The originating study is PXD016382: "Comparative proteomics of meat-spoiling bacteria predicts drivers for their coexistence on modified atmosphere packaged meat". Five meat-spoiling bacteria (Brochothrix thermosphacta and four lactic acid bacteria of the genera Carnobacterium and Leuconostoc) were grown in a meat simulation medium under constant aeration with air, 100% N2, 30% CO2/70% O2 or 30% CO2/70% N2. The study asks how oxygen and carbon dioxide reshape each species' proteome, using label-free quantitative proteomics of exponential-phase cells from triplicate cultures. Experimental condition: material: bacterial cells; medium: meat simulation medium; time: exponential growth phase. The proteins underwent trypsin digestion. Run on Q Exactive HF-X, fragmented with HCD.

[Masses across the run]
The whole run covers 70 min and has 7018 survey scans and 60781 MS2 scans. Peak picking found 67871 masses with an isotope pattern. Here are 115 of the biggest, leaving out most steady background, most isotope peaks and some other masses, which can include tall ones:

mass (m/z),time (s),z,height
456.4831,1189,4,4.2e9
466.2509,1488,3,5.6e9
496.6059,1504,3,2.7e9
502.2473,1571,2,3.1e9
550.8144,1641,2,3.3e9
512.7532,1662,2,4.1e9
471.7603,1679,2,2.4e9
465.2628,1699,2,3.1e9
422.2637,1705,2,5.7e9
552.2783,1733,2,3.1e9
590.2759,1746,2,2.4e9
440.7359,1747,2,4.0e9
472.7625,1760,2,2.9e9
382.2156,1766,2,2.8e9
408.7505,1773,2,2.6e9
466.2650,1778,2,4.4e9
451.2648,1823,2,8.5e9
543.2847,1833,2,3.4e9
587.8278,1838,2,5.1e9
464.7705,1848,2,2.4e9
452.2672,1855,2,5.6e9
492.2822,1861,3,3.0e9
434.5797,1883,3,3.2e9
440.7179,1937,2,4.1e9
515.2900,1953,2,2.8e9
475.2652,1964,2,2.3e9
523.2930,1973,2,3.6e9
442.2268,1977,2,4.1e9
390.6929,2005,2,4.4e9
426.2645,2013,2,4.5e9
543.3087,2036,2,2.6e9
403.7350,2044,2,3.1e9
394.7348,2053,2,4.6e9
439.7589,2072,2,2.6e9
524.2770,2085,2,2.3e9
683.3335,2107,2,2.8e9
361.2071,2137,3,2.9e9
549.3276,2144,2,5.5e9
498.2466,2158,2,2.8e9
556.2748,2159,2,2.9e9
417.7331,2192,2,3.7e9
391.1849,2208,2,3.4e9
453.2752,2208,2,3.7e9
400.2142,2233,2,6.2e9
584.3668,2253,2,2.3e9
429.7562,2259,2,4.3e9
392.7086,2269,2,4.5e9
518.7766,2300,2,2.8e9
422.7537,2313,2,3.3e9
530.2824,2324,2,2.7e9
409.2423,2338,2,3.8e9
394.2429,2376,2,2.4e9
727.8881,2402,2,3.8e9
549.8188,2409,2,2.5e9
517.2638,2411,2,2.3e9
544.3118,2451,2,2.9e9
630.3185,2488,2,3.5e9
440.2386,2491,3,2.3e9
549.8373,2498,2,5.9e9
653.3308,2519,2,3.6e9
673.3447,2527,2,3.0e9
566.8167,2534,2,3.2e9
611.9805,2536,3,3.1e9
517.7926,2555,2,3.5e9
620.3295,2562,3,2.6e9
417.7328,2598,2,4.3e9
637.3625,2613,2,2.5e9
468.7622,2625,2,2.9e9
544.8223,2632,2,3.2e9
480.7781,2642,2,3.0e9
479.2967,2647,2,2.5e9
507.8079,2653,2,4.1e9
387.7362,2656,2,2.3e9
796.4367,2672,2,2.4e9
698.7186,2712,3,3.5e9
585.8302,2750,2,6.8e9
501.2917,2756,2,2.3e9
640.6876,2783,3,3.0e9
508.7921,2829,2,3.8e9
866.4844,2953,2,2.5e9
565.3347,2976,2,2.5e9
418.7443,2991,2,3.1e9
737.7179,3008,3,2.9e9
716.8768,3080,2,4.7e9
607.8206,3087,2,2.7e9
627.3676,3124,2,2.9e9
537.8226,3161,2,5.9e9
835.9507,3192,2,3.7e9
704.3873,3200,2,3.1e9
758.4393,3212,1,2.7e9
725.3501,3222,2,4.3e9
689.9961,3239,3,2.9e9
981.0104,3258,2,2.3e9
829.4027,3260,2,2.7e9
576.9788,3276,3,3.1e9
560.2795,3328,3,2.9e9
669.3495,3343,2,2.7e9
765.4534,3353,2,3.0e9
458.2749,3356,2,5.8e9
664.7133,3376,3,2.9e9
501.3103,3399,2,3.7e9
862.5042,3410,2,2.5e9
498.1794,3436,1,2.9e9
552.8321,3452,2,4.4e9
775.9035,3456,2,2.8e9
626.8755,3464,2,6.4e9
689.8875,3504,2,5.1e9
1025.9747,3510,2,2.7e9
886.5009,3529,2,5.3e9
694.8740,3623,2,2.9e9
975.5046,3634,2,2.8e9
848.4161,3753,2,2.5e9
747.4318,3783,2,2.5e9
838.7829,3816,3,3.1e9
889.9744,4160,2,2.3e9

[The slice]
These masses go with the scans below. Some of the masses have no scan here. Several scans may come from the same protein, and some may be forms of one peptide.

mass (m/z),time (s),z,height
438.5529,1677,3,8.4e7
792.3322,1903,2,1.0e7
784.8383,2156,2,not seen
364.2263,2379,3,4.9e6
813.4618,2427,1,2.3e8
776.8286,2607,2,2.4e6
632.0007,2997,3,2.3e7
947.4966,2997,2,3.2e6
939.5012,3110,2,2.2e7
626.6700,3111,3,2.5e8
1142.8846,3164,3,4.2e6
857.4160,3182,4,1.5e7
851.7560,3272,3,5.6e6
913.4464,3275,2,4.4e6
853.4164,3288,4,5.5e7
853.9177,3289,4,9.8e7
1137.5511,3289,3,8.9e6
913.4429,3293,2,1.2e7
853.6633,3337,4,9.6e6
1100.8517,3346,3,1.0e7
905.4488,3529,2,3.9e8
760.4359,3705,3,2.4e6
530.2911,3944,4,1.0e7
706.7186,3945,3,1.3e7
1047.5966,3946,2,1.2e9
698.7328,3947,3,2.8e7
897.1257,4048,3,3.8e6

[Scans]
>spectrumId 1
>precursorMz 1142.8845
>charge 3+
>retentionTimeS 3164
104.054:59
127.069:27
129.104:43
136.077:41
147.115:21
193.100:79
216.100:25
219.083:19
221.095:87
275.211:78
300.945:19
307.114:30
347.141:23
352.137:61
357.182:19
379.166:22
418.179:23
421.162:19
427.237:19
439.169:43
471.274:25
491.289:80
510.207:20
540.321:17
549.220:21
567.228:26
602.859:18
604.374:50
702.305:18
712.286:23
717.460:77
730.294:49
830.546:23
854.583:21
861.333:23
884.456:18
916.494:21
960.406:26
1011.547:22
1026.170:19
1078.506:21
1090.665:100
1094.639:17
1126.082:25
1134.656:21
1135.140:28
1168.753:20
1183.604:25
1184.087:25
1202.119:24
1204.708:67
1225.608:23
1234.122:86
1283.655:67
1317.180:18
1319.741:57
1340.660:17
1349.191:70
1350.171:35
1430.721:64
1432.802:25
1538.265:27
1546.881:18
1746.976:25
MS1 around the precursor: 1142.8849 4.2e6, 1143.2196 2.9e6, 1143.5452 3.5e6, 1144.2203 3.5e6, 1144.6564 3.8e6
Interpreted peaks: 147.115 y1, 275.211 y2, 491.289 y4, 604.374 y5, 717.460 y6, 830.546 y7, 1090.665 y9, 1204.708 y10, 602.859 y10++, 1319.741 y11, 1546.881 y13, 1011.547 y17++, 1126.082 y19++, 1183.604 y20++, 1234.122 y21++, 1283.655 y22++, 1430.721 y24++, 1538.265 y26++, 221.095 b2, 352.137 b3, 439.169 b4, 567.228 b5, 730.294 b6, 861.333 b7, 960.406 b8, 129.104 y1-H2O, 1202.119 y21-CH4SO++, 1225.608 y21-NH3++, 1340.660 y23-NH3++, 421.162 b4-H2O, 549.220 b5-H2O, 712.286 b6-H2O, 193.100 a2, 702.305 a6, 216.100 internal SQ, 219.083 internal MS, 347.141 internal MSQ, 379.166 internal SQY, 510.207 internal YMSQ, 104.054 imm M, 136.077 imm Y
Match: GYMSQYMVTDNDKM(+15.99)EANLDNPYILITDKK
Reliability: high
Likely interfering peptide: LGQQITQDYAGEKPVVLSVLK, 2+, precursor 1143.65. Ions: 427.237 b4, 540.321 b5, 854.583 y8, 884.456 b8, 1746.976 y16

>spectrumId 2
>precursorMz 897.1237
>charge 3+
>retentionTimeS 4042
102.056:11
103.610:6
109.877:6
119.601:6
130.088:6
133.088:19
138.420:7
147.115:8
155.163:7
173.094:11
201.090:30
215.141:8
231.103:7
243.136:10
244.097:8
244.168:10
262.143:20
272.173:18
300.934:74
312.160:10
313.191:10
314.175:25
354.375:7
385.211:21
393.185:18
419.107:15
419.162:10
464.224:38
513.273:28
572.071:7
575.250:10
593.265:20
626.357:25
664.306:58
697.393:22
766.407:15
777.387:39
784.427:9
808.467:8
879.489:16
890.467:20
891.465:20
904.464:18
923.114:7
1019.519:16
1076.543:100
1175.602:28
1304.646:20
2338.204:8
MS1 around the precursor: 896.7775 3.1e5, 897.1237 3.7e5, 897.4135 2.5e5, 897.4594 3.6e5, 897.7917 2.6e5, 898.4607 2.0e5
Interpreted peaks: 147.115 y1, 262.143 y2, 393.185 y3, 464.224 y4, 593.265 y5, 664.306 y6, 777.387 y7, 890.467 y8, 1019.519 y9, 1076.543 y10, 1175.602 y11, 1304.646 y12, 201.090 b2, 314.175 b3, 385.211 b4, 513.273 b5, 626.357 b6, 697.393 b7, 784.427 b8, 130.088 y1-NH3, 575.250 y5-H2O, 766.407 b8-H2O, 879.489 b9-H2O, 173.094 a2, 215.141 internal EI-CO, 243.136 internal EI, 244.097 internal NE, 313.191 internal IAQ, 102.056 imm E, 891.465 y8 13C
Match: AEIAQIASISASNEEVGELIAEAMDK
Reliability: high

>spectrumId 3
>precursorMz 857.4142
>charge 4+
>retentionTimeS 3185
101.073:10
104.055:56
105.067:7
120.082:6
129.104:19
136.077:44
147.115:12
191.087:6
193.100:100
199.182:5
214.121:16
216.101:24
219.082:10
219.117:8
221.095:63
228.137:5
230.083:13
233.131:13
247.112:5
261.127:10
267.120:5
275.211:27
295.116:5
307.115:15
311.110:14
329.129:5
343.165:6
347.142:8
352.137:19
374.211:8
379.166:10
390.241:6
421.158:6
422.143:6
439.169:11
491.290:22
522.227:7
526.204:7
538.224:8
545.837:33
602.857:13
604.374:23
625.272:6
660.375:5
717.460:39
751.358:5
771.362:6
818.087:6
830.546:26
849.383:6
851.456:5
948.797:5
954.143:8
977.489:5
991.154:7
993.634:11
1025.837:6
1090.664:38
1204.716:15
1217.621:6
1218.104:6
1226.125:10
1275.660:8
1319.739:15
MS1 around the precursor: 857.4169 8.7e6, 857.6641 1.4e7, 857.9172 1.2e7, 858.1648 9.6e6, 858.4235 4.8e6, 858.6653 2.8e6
Same neutral mass as scan 1, at another charge and at about the same time. A modification may sit on another residue here, which would move the fragments between the two sites. Shared peaks include scan 1's y4, y5, y6, y7, y9, y10, y10++ and y11.
Interpreted peaks: 147.115 y1, 275.211 y2, 390.241 y3, 491.290 y4, 604.374 y5, 717.460 y6, 830.546 y7, 1090.664 y9, 545.837 y9++, 1204.716 y10, 602.857 y10++, 1319.739 y11, 660.375 y11++, 1226.125 y21++, 1275.660 y22++, 954.143 y24+++, 1025.837 y26+++, 221.095 b2, 352.137 b3, 439.169 b4, 129.104 y1-H2O, 1217.621 y21-NH3++, 421.158 b4-H2O, 193.100 a2, 191.087 internal MS-CO, 216.101 internal SQ, 219.082 internal MS, 219.117 internal M(+15.99)V-CO, 228.137 internal NL, 233.131 internal PY-CO, 247.112 internal M(+15.99)V, 261.127 internal PY, 267.120 internal YM-CO, 295.116 internal YM, 311.110 internal YM(+15.99), 329.129 internal MSQ-H2O, 343.165 internal NLD, 347.142 internal MSQ, 374.211 internal PYI, 379.166 internal SQY, 526.204 internal SQYM(+15.99), 101.073 imm Q, 104.055 imm M, 136.077 imm Y
Match: GYMSQYM(+15.99)VTDNDKMEANLDNPYILITDKK
Reliability: fairly high

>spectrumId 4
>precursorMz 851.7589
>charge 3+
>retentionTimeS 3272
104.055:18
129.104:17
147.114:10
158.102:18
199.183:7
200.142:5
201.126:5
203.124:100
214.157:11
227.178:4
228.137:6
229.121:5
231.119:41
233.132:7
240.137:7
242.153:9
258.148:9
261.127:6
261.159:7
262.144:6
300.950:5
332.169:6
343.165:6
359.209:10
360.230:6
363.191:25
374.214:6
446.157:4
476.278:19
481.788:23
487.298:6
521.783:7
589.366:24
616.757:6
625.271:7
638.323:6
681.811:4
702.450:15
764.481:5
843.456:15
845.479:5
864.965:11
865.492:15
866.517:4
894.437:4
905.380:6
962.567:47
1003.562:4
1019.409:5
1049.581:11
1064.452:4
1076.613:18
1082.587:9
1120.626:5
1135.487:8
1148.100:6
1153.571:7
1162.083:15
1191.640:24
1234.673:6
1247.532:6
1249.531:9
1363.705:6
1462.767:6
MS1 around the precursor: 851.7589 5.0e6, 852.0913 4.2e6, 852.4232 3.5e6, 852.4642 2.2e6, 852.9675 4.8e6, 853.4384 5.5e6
Interpreted peaks: 147.114 y1, 262.144 y2, 363.191 y3, 476.278 y4, 589.366 y5, 702.450 y6, 962.567 y8, 481.788 y8++, 1076.613 y9, 1191.640 y10, 1162.083 y20++, 231.119 b2, 332.169 b3, 1064.452 b9, 1135.487 b10, 1249.531 b11, 625.271 b11++, 681.811 b12++, 129.104 y1-H2O, 1153.571 y20-NH3++, 616.757 b11-NH3++, 203.124 a2, 199.183 internal IL-CO, 200.142 internal NL-CO, 201.126 internal VT, 227.178 internal IL, 228.137 internal NL, 229.121 internal LD, 233.132 internal PY-CO, 261.127 internal PY, 343.165 internal NLD, 374.214 internal PYI, 446.157 internal TDND, 487.298 internal PYIL, 104.055 imm M
Match: MVTDNDKMEANLDNPYILITDK
Reliability: high

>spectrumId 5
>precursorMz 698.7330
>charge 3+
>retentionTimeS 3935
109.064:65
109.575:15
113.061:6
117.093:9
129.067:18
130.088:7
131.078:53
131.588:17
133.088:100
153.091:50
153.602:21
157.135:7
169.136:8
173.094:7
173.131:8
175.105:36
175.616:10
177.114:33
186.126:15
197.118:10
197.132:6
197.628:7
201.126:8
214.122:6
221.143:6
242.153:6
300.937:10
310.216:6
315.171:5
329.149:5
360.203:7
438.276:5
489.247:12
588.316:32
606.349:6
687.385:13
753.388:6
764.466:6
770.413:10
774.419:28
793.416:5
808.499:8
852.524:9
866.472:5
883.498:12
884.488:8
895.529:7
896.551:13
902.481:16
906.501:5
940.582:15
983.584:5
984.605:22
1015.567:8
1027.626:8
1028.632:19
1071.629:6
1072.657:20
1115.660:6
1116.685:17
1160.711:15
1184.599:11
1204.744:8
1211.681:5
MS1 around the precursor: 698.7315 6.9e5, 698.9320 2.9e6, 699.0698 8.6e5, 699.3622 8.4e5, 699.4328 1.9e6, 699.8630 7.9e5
Interpreted peaks: 360.203 y3, 489.247 y4, 588.316 y5, 687.385 y6, 774.419 y7, 902.481 y8, 1015.567 y9, 1211.681 y11, 606.349 y11++, 201.126 b2, 315.171 b3, 770.413 b7, 883.498 b8, 753.388 b7-NH3, 866.472 b8-NH3, 173.131 a2
Match: ISNIQDVLPVLQSVVEQGR
Reliability: high
Likely interfering peptide: NVDYLIEYGSPK, 2+, precursor 699.36. Ions: 214.122 b2, 329.149 b3, 793.416 y7, 906.501 y8, 1184.599 y10

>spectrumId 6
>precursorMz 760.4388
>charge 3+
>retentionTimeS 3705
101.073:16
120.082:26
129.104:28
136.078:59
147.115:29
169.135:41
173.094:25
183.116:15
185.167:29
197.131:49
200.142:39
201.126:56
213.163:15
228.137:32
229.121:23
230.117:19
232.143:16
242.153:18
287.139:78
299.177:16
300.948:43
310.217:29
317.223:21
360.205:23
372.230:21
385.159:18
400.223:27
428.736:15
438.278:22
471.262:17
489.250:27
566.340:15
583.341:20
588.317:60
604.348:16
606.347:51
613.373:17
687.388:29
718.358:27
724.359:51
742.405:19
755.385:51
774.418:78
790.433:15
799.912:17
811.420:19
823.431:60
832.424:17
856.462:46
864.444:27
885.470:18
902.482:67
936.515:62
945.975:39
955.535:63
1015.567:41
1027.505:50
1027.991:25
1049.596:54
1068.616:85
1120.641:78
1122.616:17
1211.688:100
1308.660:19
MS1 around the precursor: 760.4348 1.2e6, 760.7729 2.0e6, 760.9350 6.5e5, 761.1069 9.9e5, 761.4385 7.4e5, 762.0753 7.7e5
Interpreted peaks: nothing assigned
Match: not identified

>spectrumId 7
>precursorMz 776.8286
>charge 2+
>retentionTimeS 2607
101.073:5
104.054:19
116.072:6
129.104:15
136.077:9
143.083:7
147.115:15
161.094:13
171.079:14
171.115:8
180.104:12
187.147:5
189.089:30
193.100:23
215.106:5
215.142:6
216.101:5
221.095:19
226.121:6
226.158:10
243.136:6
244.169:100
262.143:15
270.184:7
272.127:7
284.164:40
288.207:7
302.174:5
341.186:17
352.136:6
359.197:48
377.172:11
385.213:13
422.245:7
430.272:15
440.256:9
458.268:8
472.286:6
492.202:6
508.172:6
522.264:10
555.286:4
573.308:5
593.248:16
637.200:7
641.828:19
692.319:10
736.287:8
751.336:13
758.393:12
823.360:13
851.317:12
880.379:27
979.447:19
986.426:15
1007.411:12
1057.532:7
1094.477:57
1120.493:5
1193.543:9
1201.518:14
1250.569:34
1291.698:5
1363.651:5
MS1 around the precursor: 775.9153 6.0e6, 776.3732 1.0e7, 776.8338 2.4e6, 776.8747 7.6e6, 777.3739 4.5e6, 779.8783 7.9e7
Relative to scan 3, this peptide measures about 1873.99 Da lighter. The peaks in common include scan 3's b2, b3 and y1.
Interpreted peaks: 147.115 y1, 262.143 y2, 377.172 y3, 492.202 y4, 593.248 y5, 692.319 y6, 823.360 y7, 986.426 y8, 1201.518 y10, 221.095 b2, 352.136 b3, 129.104 y1-H2O, 193.100 a2, 101.073 imm Q, 104.054 imm M, 136.077 imm Y
Match: GYMSQYMVTDN(+0.98)DK
Reliability: high

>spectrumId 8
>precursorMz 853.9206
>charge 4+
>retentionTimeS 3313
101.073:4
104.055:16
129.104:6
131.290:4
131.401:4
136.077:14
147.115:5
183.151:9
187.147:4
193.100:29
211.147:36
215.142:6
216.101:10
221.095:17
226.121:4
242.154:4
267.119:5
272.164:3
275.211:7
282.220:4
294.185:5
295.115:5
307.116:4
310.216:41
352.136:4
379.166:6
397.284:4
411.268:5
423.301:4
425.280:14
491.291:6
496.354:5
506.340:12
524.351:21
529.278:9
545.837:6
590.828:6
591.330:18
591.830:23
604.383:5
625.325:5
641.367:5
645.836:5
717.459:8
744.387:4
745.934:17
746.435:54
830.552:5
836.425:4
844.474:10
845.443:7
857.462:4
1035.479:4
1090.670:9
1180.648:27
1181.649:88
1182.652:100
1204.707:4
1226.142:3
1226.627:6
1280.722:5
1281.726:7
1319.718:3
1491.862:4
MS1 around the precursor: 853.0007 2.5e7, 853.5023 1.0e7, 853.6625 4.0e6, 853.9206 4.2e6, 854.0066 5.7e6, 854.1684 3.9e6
Interpreted peaks: 147.115 y1, 275.211 y2, 491.291 y4, 604.383 y5, 717.459 y6, 830.552 y7, 1090.670 y9, 545.837 y9++, 1204.707 y10, 221.095 b2, 352.136 b3, 129.104 y1-H2O, 193.100 a2, 101.073 imm Q, 104.055 imm M, 136.077 imm Y
Match: GYMSQYMVTDNDKMEANLDNPYILITDKK with an M+2 precursor
Reliability: medium
Also possible: GYMSQYMVTDN(+0.98)DKMEANLDNPYILITDKK with an M+1 precursor, very low; GYMSQYMVTDNDKMEAN(+0.98)LDNPYILITDKK with an M+1 precursor, very low
Deamidation and a 13C precursor both add about 1 Da.

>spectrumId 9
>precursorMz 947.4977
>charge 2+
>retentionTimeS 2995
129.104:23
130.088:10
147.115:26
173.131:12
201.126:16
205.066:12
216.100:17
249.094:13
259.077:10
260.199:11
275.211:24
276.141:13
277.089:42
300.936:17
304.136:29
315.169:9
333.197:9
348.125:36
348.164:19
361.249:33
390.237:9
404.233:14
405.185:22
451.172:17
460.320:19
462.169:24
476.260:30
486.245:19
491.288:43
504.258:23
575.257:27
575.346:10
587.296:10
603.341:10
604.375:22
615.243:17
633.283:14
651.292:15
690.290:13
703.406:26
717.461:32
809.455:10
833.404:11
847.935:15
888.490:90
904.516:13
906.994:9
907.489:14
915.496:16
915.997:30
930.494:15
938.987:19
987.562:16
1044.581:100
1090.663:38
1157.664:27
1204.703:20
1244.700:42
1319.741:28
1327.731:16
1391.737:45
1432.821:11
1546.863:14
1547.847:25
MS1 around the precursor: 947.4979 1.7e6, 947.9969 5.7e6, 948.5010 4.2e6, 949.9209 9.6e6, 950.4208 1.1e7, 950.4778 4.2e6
Compared with scan 3, this peptide measures about 1532.65 Da lighter. Recurring here: that scan's y2, y3, y4, y5, y6, y9, y10 and y11.
Interpreted peaks: 147.115 y1, 275.211 y2, 390.237 y3, 491.288 y4, 604.375 y5, 717.461 y6, 1090.663 y9, 1204.703 y10, 1319.741 y11, 1432.821 y12, 1546.863 y13, 809.455 y14++, 277.089 b2, 348.125 b3, 462.169 b4, 575.257 b5, 690.290 b6, 129.104 y1-H2O, 130.088 y1-NH3, 259.077 b2-H2O, 249.094 a2, 915.496 precursor-CH4SO++, 938.987 precursor-NH3++, 915.997 precursor-CH4SO++ 13C
Match: M(+15.99)EANLDNPYILITDKK
Reliability: high
Likely interfering peptide: SIM(+15.99)GVM(+15.99)SLGVGQGADVTIK, 2+, precursor 948.00. Ions: 201.126 b2, 260.199 y2, 348.164 b3, 361.249 y3, 405.185 b4, 460.320 y4, 504.258 b5, 575.346 y5, 651.292 b6, 703.406 y7, 888.490 y9, 987.562 y10, 1044.581 y11, 1157.664 y12, 1244.700 y13, 1391.737 y14

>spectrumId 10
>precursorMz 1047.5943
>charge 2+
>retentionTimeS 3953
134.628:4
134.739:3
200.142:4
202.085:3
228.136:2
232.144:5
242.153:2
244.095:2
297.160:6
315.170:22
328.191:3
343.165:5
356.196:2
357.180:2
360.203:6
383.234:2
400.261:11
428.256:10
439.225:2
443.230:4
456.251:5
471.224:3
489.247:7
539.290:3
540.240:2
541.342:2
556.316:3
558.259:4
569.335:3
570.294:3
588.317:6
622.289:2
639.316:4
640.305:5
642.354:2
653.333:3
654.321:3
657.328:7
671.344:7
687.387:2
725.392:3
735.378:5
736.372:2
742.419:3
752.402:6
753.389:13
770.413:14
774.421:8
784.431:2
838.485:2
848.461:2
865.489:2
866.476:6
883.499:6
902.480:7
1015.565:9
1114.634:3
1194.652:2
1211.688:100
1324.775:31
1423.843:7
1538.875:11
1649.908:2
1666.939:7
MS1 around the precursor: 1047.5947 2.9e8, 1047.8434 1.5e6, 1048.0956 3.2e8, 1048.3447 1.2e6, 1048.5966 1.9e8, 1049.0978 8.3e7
Same neutral mass as scan 5, in a different charge state and at about the same time. Shared peaks include scan 5's y3, y4, y5, y6, y7, y8, y9 and y11.
Interpreted peaks: 232.144 y2, 360.203 y3, 489.247 y4, 588.317 y5, 687.387 y6, 774.421 y7, 902.480 y8, 1015.565 y9, 1114.634 y10, 1211.688 y11, 1324.775 y12, 1423.843 y13, 1538.875 y14, 1666.939 y15, 315.170 b3, 428.256 b4, 556.316 b5, 671.344 b6, 770.413 b7, 883.499 b8, 1194.652 y11-NH3, 1649.908 y15-NH3, 297.160 b3-H2O, 539.290 b5-NH3, 653.333 b6-H2O, 654.321 b6-NH3, 752.402 b7-H2O, 753.389 b7-NH3, 865.489 b8-H2O, 866.476 b8-NH3, 400.261 a4, 742.419 a7, 200.142 internal NI-CO, 202.085 internal SN, 228.136 internal NI, 242.153 internal IQ, 244.095 internal QD, 328.191 internal DVL, 343.165 internal QDV, 356.196 internal NIQ, 357.180 internal IQD, 443.230 internal SNIQ, 456.251 internal IQDV, 471.224 internal NIQD
Match: ISNIQDVLPVLQSVVEQGR
Reliability: high

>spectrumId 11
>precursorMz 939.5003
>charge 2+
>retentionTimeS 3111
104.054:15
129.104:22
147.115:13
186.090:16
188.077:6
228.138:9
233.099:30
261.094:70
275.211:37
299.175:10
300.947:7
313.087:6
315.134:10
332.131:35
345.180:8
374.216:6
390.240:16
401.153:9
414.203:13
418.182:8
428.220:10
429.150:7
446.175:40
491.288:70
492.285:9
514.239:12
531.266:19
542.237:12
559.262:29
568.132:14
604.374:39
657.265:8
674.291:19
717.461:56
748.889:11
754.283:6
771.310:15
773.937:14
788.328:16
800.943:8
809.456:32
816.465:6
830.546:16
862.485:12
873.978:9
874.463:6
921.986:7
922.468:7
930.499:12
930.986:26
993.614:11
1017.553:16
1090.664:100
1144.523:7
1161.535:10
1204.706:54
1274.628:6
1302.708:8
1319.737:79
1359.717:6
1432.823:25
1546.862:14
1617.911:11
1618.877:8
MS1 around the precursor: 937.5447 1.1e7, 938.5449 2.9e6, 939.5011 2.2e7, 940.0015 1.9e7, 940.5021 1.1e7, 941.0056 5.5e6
Compared with scan 9, this peptide measures about 15.99 Da lighter. Shared peaks include that scan's y5, y6, y9, y10, y11, y12, y13 and y14++. Shifted by that mass: scan 9's b2 to 261.094, b3 to 332.131, b4 to 446.175, b5 to 559.262, b6 to 674.291.
Interpreted peaks: 147.115 y1, 275.211 y2, 390.240 y3, 491.288 y4, 604.374 y5, 717.461 y6, 830.546 y7, 993.614 y8, 1090.664 y9, 1204.706 y10, 1319.737 y11, 1432.823 y12, 1546.862 y13, 773.937 y13++, 1617.911 y14, 809.456 y14++, 873.978 y15++, 261.094 b2, 332.131 b3, 446.175 b4, 559.262 b5, 674.291 b6, 788.328 b7, 1161.535 b10, 1274.628 b11, 129.104 y1-H2O, 1302.708 y11-NH3, 800.943 y14-NH3++, 429.150 b4-NH3, 542.237 b5-NH3, 657.265 b6-NH3, 771.310 b7-NH3, 1144.523 b10-NH3, 233.099 a2, 418.182 a4, 531.266 a5, 930.499 precursor-H2O++, 930.986 precursor-NH3++, 186.090 internal AN, 228.138 internal NL, 299.175 internal ANL, 315.134 internal EAN, 345.180 internal TDK, 414.203 internal ANLD, 428.220 internal EANL, 104.054 imm M
Match: MEANLDNPYILITDKK
Reliability: high

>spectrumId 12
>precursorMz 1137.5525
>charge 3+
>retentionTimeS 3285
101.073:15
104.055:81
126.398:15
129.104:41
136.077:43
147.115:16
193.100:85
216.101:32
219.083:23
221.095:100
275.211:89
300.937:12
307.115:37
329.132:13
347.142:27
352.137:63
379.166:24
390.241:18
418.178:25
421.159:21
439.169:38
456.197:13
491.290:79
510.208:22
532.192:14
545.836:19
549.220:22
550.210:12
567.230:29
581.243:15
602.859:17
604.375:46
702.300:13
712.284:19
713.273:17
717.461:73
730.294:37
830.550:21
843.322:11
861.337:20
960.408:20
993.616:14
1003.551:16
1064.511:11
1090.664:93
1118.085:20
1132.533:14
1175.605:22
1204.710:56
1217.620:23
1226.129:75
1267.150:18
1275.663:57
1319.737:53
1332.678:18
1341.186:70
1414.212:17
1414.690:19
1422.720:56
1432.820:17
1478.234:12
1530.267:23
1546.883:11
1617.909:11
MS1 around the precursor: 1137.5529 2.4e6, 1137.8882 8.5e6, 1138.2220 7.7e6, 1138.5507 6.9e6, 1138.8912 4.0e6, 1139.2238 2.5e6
Compared with scan 3, the neutral mass is about 15.99 Da lighter. Recurring here: scan 3's y7, y9, y9++, y10, y10++, y11, y21++ and y22++.
Interpreted peaks: 147.115 y1, 275.211 y2, 390.241 y3, 491.290 y4, 604.375 y5, 717.461 y6, 830.550 y7, 993.616 y8, 1090.664 y9, 545.836 y9++, 1204.710 y10, 602.859 y10++, 1319.737 y11, 1432.820 y12, 1546.883 y13, 1617.909 y14, 1003.551 y17++, 1118.085 y19++, 1175.605 y20++, 1226.129 y21++, 1275.663 y22++, 1341.186 y23++, 1422.720 y24++, 1530.267 y26++, 221.095 b2, 352.137 b3, 439.169 b4, 567.230 b5, 730.294 b6, 861.337 b7, 960.408 b8, 129.104 y1-H2O, 1217.620 y21-NH3++, 1267.150 y22-NH3++, 1332.678 y23-NH3++, 1414.212 y24-NH3++, 1478.234 y25-NH3++, 421.159 b4-H2O, 549.220 b5-H2O, 550.210 b5-NH3, 712.284 b6-H2O, 713.273 b6-NH3, 843.322 b7-H2O, 193.100 a2, 702.300 a6, 216.101 internal SQ, 219.083 internal MS, 329.132 internal MSQ-H2O, 347.142 internal MSQ, 379.166 internal SQY, 510.208 internal YMSQ, 101.073 imm Q, 104.055 imm M, 136.077 imm Y
Match: GYMSQYMVTDNDKMEANLDNPYILITDKK
Reliability: high

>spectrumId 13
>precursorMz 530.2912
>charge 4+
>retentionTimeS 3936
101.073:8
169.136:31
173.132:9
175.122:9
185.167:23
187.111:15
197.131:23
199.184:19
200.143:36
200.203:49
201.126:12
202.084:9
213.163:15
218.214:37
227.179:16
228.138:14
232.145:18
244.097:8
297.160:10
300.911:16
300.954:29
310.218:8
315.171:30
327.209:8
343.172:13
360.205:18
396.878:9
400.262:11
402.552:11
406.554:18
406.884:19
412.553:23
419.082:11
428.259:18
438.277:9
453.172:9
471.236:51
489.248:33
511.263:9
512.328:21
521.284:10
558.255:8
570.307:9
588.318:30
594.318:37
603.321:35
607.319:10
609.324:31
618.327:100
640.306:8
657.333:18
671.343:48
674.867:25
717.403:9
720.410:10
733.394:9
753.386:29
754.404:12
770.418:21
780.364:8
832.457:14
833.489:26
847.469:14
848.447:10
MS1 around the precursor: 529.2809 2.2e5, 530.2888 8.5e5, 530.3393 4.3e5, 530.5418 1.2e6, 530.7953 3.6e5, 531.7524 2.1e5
Interpreted peaks: nothing assigned
Match: unknown

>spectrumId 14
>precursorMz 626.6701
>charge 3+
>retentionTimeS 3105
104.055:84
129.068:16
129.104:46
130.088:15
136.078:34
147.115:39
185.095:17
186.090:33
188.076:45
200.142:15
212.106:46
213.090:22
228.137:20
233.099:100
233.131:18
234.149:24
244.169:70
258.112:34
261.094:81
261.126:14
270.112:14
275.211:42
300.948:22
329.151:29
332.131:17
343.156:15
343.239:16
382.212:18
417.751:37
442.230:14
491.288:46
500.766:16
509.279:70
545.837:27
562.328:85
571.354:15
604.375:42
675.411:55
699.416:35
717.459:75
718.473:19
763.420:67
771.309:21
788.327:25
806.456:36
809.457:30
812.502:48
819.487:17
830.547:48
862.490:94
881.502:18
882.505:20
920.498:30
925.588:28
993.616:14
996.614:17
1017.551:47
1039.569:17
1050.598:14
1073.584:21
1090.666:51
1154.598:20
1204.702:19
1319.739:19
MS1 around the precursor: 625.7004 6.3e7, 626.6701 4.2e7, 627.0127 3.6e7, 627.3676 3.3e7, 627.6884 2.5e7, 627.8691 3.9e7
Same neutral mass as scan 11, at another charge and at about the same time. The peaks in common include scan 11's y5, y6, y7, y8, y9, y10, y11 and y14++.
Interpreted peaks: 147.115 y1, 275.211 y2, 491.288 y4, 604.375 y5, 717.459 y6, 830.547 y7, 993.616 y8, 1090.666 y9, 545.837 y9++, 1204.702 y10, 1319.739 y11, 809.457 y14++, 261.094 b2, 332.131 b3, 129.104 y1-H2O, 130.088 y1-NH3, 771.309 b7-NH3, 233.099 a2, 104.055 imm M, 136.078 imm Y
Match: MEANLDNPYILITDKK
Reliability: high
Likely interfering peptide: VGIIHENVPNMISQISK, 3+, precursor 627.02. Ions: 234.149 y2, 562.328 y5, 675.411 y6, 763.420 b7, 806.456 y7, 862.490 b8, 920.498 y8, 1017.551 y9, 1073.584 b10

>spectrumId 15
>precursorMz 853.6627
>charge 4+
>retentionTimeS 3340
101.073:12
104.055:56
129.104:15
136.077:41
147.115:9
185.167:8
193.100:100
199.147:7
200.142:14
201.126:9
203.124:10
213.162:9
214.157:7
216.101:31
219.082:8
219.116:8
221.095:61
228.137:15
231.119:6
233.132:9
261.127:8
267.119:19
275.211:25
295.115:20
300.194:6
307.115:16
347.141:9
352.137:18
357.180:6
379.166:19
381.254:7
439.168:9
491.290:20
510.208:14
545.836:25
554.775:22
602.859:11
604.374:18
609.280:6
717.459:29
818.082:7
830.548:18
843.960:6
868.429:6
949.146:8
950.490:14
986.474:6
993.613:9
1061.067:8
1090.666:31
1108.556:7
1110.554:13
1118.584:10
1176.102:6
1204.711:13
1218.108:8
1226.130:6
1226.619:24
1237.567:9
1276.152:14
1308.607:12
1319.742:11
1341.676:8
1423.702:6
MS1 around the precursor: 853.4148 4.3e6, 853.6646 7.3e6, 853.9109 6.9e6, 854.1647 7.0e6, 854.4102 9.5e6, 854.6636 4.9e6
Against scan 12, this peptide measures about 0.99 Da heavier. Shared peaks include that scan's y6, y7, y8, y9, y9++, y10, y10++ and y11. Shifted by that mass, divided by the ion's charge: scan 12's y19++ to 1118.584, y20++ to 1176.102, y21++ to 1226.619, y22++ to 1276.152, y23++ to 1341.676.
Interpreted peaks: 147.115 y1, 275.211 y2, 491.290 y4, 604.374 y5, 717.459 y6, 830.548 y7, 993.613 y8, 1090.666 y9, 545.836 y9++, 1204.711 y10, 602.859 y10++, 1319.742 y11, 1061.067 y18++, 1118.584 y19++, 1176.102 y20++, 1226.619 y21++, 818.082 y21+++, 1276.152 y22++, 1341.676 y23++, 949.146 y24+++, 221.095 b2, 352.137 b3, 439.168 b4, 129.104 y1-H2O, 1218.108 y21-NH3++, 193.100 a2, 200.142 internal NL-CO, 201.126 internal VT, 203.124 internal MV-CO, 216.101 internal SQ, 219.082 internal MS, 228.137 internal NL, 231.119 internal MV, 233.132 internal PY-CO, 261.127 internal PY, 267.119 internal YM-CO, 295.115 internal YM, 347.141 internal MSQ, 379.166 internal SQY, 510.208 internal YMSQ, 101.073 imm Q, 104.055 imm M, 136.077 imm Y
Match: GYMSQYMVTDN(+0.98)DKMEANLDNPYILITDKK
Reliability: medium
Also possible: GYMSQYMVTDNDKMEAN(+0.98)LDNPYILITDKK, very low
These differ only in where the modification sits.

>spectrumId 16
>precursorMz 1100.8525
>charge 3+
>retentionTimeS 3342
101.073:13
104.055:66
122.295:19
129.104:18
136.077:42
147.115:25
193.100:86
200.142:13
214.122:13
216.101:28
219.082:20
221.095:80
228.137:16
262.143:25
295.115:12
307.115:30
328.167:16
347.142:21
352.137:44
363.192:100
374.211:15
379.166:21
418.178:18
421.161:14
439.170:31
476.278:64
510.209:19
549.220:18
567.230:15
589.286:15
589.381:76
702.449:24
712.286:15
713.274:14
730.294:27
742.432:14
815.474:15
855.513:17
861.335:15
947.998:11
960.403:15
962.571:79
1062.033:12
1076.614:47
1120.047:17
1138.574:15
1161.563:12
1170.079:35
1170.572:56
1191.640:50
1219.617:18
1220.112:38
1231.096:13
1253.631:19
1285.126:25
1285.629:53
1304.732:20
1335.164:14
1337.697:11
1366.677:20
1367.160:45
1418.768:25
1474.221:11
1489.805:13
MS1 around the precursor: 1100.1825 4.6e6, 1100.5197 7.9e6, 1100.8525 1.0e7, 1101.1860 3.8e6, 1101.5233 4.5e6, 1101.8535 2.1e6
Interpreted peaks: 147.115 y1, 262.143 y2, 363.192 y3, 476.278 y4, 702.449 y6, 962.571 y8, 1076.614 y9, 1191.640 y10, 1304.732 y11, 1418.768 y12, 1489.805 y13, 1062.033 y18++, 1170.079 y20++, 1219.617 y21++, 1285.126 y22++, 221.095 b2, 352.137 b3, 439.170 b4, 567.230 b5, 730.294 b6, 861.335 b7, 960.403 b8, 129.104 y1-H2O, 1161.563 y20-NH3++, 421.161 b4-H2O, 549.220 b5-H2O, 712.286 b6-H2O, 713.274 b6-NH3, 193.100 a2, 200.142 internal NL-CO, 216.101 internal SQ, 219.082 internal MS, 228.137 internal NL, 295.115 internal YM, 347.142 internal MSQ, 374.211 internal PYI, 379.166 internal SQY, 510.209 internal YMSQ, 101.073 imm Q, 104.055 imm M, 136.077 imm Y, 1170.572 y20++ 13C, 1220.112 y21++ 13C, 1285.629 y22++ 13C
Match: GYMSQYMVTDNDKM(+15.99)EANLDNPYILITDK with an M+2 precursor
Reliability: medium
Also possible: GYMSQYMVTDN(+0.98)DKM(+15.99)EANLDNPYILITDK with an M+1 precursor, very low
Deamidation and a 13C precursor both add about 1 Da.

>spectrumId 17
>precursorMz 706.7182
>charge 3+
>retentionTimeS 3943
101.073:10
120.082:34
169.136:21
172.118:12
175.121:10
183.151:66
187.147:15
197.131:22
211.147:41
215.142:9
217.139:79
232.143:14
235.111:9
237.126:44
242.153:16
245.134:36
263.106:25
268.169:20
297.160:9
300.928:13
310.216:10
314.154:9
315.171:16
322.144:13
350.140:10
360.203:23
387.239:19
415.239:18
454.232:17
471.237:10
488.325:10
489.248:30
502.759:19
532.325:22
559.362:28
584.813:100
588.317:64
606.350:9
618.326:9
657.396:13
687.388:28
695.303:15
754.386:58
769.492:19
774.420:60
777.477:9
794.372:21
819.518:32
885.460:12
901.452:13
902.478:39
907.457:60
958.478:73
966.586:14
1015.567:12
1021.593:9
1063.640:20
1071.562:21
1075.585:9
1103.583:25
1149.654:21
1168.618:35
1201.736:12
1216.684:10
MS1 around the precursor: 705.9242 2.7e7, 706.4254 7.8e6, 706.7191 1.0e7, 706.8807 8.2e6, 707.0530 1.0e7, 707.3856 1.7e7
Relative to scan 5, this peptide measures about 23.96 Da heavier. The peaks in common include scan 5's y3, y4, y5, y6, y7, y8, y9 and y11++. Shifted by that mass: scan 5's b7 to 794.372, b8 to 907.457.
Interpreted peaks: 175.121 y1, 232.143 y2, 360.203 y3, 489.248 y4, 588.317 y5, 687.388 y6, 774.420 y7, 902.478 y8, 1015.567 y9, 606.350 y11++, 315.171 b3, 695.303 b6, 794.372 b7, 907.457 b8, 1103.583 b10, 471.237 y4-H2O, 885.460 y8-NH3, 297.160 b3-H2O, 1075.585 a10, 310.216 internal VLP, 101.073 imm Q
Match: ISNIQDVLPVLQSVVEQGR with an aluminium ion in place of three protons (+23.958 Da); the site is not settled
Reliability: fairly high

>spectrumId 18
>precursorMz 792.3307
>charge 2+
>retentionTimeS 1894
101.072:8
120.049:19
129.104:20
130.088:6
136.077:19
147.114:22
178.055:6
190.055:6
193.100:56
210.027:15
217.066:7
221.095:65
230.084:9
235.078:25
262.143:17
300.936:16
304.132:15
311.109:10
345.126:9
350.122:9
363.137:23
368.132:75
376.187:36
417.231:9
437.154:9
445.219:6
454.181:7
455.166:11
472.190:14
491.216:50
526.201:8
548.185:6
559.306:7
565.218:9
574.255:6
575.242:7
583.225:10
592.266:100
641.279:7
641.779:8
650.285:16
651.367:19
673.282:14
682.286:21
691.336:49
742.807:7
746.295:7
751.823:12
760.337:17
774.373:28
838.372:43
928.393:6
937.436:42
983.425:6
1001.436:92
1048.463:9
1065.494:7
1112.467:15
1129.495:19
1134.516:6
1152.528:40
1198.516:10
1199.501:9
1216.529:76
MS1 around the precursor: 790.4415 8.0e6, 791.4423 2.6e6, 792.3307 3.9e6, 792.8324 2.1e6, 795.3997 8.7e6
Relative to scan 7, the neutral mass is about 31.00 Da heavier. Shared peaks include scan 7's b2, y1 and y2.
Interpreted peaks: 147.114 y1, 262.143 y2, 376.187 y3, 491.216 y4, 592.266 y5, 691.336 y6, 838.372 y7, 1001.436 y8, 1129.495 y9, 1216.529 y10, 682.286 y11++, 221.095 b2, 368.132 b3, 455.166 b4, 583.225 b5, 746.295 b6, 129.104 y1-H2O, 130.088 y1-NH3, 574.255 y5-H2O, 575.242 y5-NH3, 774.373 y7-CH4SO, 937.436 y8-CH4SO, 983.425 y8-H2O, 1065.494 y9-CH4SO, 1112.467 y9-NH3, 1152.528 y10-CH4SO, 1198.516 y10-H2O, 1199.501 y10-NH3, 650.285 y11-CH4SO++, 673.282 y11-H2O++, 304.132 b3-CH4SO, 350.122 b3-H2O, 437.154 b4-H2O, 565.218 b5-H2O, 928.393 b8-CH4SO, 193.100 a2, 760.337 precursor-CH4SO++, 217.066 internal M(+15.99)S-H2O, 235.078 internal M(+15.99)S, 311.109 internal YM(+15.99), 345.126 internal M(+15.99)SQ-H2O, 363.137 internal M(+15.99)SQ, 526.201 internal YM(+15.99)SQ, 101.072 imm Q, 136.077 imm Y
Match: GYM(+15.99)SQYM(+15.99)VTDNDK
Reliability: high

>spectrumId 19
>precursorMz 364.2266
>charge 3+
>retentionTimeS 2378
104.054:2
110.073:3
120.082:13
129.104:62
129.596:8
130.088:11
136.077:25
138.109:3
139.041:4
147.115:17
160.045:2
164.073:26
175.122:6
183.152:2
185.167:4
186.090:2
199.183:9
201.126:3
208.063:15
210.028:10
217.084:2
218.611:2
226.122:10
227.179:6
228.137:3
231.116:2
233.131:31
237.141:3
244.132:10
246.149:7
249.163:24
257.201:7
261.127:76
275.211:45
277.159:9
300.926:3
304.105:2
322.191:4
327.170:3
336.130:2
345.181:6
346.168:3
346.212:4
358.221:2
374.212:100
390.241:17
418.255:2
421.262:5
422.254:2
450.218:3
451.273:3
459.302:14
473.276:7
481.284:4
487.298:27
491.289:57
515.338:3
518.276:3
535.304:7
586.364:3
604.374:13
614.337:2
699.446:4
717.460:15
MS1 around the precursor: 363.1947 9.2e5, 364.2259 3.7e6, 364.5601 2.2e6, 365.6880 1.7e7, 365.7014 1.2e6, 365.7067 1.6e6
Relative to scan 11, this peptide measures about 787.33 Da lighter. Shared peaks include that scan's y1, y2, y3, y4, y5 and y6. Shifted by that mass: that scan's b10 to 374.212 (b3 here), b11 to 487.298 (b4 here).
Interpreted peaks: 147.115 y1, 275.211 y2, 138.109 y2++, 390.241 y3, 491.289 y4, 246.149 y4++, 604.374 y5, 717.460 y6, 261.127 b2, 374.212 b3, 487.298 b4, 129.104 y1-H2O, 130.088 y1-NH3, 257.201 y2-H2O, 129.596 y2-NH3++, 473.276 y4-H2O, 237.141 y4-H2O++, 586.364 y5-H2O, 699.446 y6-H2O, 233.131 a2, 459.302 a4, 358.221 precursor-H2O+++, 199.183 internal IL-CO, 217.084 internal TD, 227.179 internal IL, 244.132 internal DK, 249.163 internal YI-CO, 277.159 internal YI, 327.170 internal TDK-H2O, 345.181 internal TDK, 136.077 imm Y
Match: PYILITDKK
Reliability: high

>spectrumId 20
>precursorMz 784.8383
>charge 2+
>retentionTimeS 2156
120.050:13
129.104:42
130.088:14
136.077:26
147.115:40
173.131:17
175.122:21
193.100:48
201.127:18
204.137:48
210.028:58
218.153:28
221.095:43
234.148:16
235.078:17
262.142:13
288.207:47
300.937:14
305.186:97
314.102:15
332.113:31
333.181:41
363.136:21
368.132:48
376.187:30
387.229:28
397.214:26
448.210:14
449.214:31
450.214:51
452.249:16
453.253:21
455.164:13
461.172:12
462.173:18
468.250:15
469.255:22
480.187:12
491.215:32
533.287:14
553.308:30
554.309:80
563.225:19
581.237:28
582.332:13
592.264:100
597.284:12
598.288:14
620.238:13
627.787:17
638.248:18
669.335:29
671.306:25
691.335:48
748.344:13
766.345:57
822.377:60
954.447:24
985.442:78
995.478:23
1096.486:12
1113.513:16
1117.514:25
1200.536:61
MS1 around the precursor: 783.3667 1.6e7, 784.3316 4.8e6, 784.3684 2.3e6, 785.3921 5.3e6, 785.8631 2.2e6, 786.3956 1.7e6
Interpreted peaks: 147.115 y1, 262.142 y2, 376.187 y3, 491.215 y4, 592.264 y5, 691.335 y6, 822.377 y7, 985.442 y8, 1200.536 y10, 221.095 b2, 368.132 b3, 455.164 b4, 129.104 y1-H2O, 130.088 y1-NH3, 193.100 a2, 363.136 internal M(+15.99)SQ, 136.077 imm Y
Match: GYM(+15.99)SQYMVTDNDK with an M+1 precursor
Reliability: high

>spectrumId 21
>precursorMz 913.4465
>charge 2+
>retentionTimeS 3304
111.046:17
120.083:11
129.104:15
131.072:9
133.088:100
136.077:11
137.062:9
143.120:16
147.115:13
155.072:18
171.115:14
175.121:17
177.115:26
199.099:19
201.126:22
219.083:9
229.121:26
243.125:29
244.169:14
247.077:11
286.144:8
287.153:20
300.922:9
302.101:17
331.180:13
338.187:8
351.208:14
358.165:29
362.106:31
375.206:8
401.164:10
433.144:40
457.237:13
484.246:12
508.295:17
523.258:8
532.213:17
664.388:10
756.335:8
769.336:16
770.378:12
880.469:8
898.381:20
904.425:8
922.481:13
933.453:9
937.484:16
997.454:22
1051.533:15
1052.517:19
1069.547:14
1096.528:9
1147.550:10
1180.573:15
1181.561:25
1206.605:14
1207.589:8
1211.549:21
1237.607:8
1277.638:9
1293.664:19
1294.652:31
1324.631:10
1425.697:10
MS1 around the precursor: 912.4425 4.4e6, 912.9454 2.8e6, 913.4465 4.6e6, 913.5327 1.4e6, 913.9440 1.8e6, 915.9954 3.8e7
Interpreted peaks: 175.121 y1, 769.336 y6, 898.381 y7, 997.454 y8, 1096.528 y9, 1211.549 y10, 1324.631 y11, 1425.697 y12, 171.115 b2, 933.453 y8-CH4SO, 1147.550 y10-CH4SO, 484.246 b5-H2O, 143.120 a2, 120.083 imm F
Match: GIETTLDVVEGM(+15.99)QFDR
Reliability: high
Likely interfering peptide: DMDAVLENGSEGVGLYR, 2+, precursor 912.93. Ions: 247.077 b2, 338.187 y2, 362.106 b3, 433.144 b4, 508.295 y4, 532.213 b5, 664.388 y6, 937.484 y9, 1051.533 y10, 1180.573 y11, 1293.664 y12

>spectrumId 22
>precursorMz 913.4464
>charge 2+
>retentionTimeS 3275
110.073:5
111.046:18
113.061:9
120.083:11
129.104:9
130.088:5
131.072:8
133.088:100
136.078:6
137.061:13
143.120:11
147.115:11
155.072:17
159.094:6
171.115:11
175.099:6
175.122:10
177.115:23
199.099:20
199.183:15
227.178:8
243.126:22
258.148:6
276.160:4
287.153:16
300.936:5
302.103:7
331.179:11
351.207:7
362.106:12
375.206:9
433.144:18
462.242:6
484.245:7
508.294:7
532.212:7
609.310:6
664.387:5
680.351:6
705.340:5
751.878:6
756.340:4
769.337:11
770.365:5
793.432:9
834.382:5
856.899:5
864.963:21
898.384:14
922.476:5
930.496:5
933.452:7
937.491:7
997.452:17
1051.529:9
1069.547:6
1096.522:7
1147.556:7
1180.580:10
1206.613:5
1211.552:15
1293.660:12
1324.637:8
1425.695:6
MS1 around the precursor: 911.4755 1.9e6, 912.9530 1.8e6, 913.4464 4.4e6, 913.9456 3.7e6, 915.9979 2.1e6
Same precursor as scan 21 and at about the same time. Recurring here: scan 21's y1, y6, y7, y8, y9, y10, y11 and y12.
Interpreted peaks: 175.122 y1, 769.337 y6, 898.384 y7, 997.452 y8, 1096.522 y9, 1211.552 y10, 1324.637 y11, 1425.695 y12, 171.115 b2, 705.340 y6-CH4SO, 834.382 y7-CH4SO, 933.452 y8-CH4SO, 1147.556 y10-CH4SO, 484.245 b5-H2O, 143.120 a2, 120.083 imm F
Match: GIETTLDVVEGM(+15.99)QFDR
Reliability: high

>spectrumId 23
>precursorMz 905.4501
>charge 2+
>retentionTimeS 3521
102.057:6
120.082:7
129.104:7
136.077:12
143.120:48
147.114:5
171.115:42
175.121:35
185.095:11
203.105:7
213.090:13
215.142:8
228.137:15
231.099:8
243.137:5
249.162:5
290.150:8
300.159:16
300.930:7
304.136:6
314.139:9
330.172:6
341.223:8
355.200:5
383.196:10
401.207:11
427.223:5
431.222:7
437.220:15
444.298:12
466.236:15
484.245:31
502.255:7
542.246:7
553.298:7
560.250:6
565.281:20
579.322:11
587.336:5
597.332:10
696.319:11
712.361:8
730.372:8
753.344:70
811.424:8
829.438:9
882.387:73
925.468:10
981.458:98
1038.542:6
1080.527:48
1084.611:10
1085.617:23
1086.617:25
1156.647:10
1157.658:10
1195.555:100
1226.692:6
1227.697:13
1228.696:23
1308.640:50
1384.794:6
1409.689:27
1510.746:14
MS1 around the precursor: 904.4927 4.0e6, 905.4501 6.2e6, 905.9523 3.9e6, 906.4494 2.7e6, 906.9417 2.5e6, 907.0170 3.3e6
Compared with scan 22, the neutral mass is about 15.99 Da lighter. Recurring here: that scan's b2 and y1. Moved by the same mass: scan 22's y6 to 753.344, y7 to 882.387, y8 to 981.458, y9 to 1080.527, y10 to 1195.555.
Interpreted peaks: 175.121 y1, 290.150 y2, 437.220 y3, 565.281 y4, 696.319 y5, 753.344 y6, 882.387 y7, 981.458 y8, 1080.527 y9, 1195.555 y10, 1308.640 y11, 1409.689 y12, 1510.746 y13, 171.115 b2, 300.159 b3, 401.207 b4, 502.255 b5, 730.372 b7, 829.438 b8, 383.196 b4-H2O, 484.245 b5-H2O, 597.332 b6-H2O, 712.361 b7-H2O, 811.424 b8-H2O, 143.120 a2, 185.095 internal TT-H2O, 203.105 internal TT, 213.090 internal ET-H2O, 215.142 internal TL, 231.099 internal ET, 243.137 internal IE, 330.172 internal TLD, 431.222 internal TTLD, 102.057 imm E, 120.082 imm F
Match: GIETTLDVVEGMQFDR
Reliability: high

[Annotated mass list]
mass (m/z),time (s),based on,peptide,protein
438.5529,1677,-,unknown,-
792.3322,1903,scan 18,GYM(+15.99)SQYM(+15.99)VTDNDK,groL
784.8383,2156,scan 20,GYM(+15.99)SQYMVTDNDK with an M+1 precursor,groL
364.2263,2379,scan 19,PYILITDKK,groL
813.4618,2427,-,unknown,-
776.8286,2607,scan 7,GYMSQYMVTDN(+0.98)DK,groL
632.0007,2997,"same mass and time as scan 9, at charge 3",M(+15.99)EANLDNPYILITDKK,groL
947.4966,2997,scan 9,M(+15.99)EANLDNPYILITDKK,groL
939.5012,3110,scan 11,MEANLDNPYILITDKK,groL
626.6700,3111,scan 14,MEANLDNPYILITDKK,groL
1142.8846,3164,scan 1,GYMSQYMVTDNDKM(+15.99)EANLDNPYILITDKK,groL
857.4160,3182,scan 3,GYMSQYM(+15.99)VTDNDKMEANLDNPYILITDKK,groL
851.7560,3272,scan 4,MVTDNDKMEANLDNPYILITDK,groL
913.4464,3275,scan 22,GIETTLDVVEGM(+15.99)QFDR,groL
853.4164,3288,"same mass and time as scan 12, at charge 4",GYMSQYMVTDNDKMEANLDNPYILITDKK,groL
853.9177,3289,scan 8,GYMSQYMVTDNDKMEANLDNPYILITDKK with an M+2 precursor (uncertain),groL
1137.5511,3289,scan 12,GYMSQYMVTDNDKMEANLDNPYILITDKK,groL
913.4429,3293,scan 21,GIETTLDVVEGM(+15.99)QFDR,groL
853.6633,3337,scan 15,GYMSQYMVTDN(+0.98)DKMEANLDNPYILITDKK (site uncertain),groL
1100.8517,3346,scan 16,GYMSQYMVTDNDKM(+15.99)EANLDNPYILITDK with an M+2 precursor (uncertain),groL
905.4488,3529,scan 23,GIETTLDVVEGMQFDR,groL
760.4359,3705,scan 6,unknown,-
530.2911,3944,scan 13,unknown,-
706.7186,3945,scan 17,ISNIQDVLPVLQSVVEQGR with an aluminium ion in place of three protons (+23.958 Da); the site is not settled,groL
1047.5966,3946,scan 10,ISNIQDVLPVLQSVVEQGR,groL
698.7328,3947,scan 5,ISNIQDVLPVLQSVVEQGR,groL
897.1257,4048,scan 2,AEIAQIASISASNEEVGELIAEAMDK,groL

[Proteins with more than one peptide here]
- Scans 1, 2, 3, 4, 5, 7, 8, 9, 10, 11, 12, 14, 15, 16, 17, 18, 19, 20, 21, 22 and 23: 9 peptides of Chaperonin GroEL (groL, A0AB35G257). These scans cover residues 141-166 and 180-243 of its 539 residues.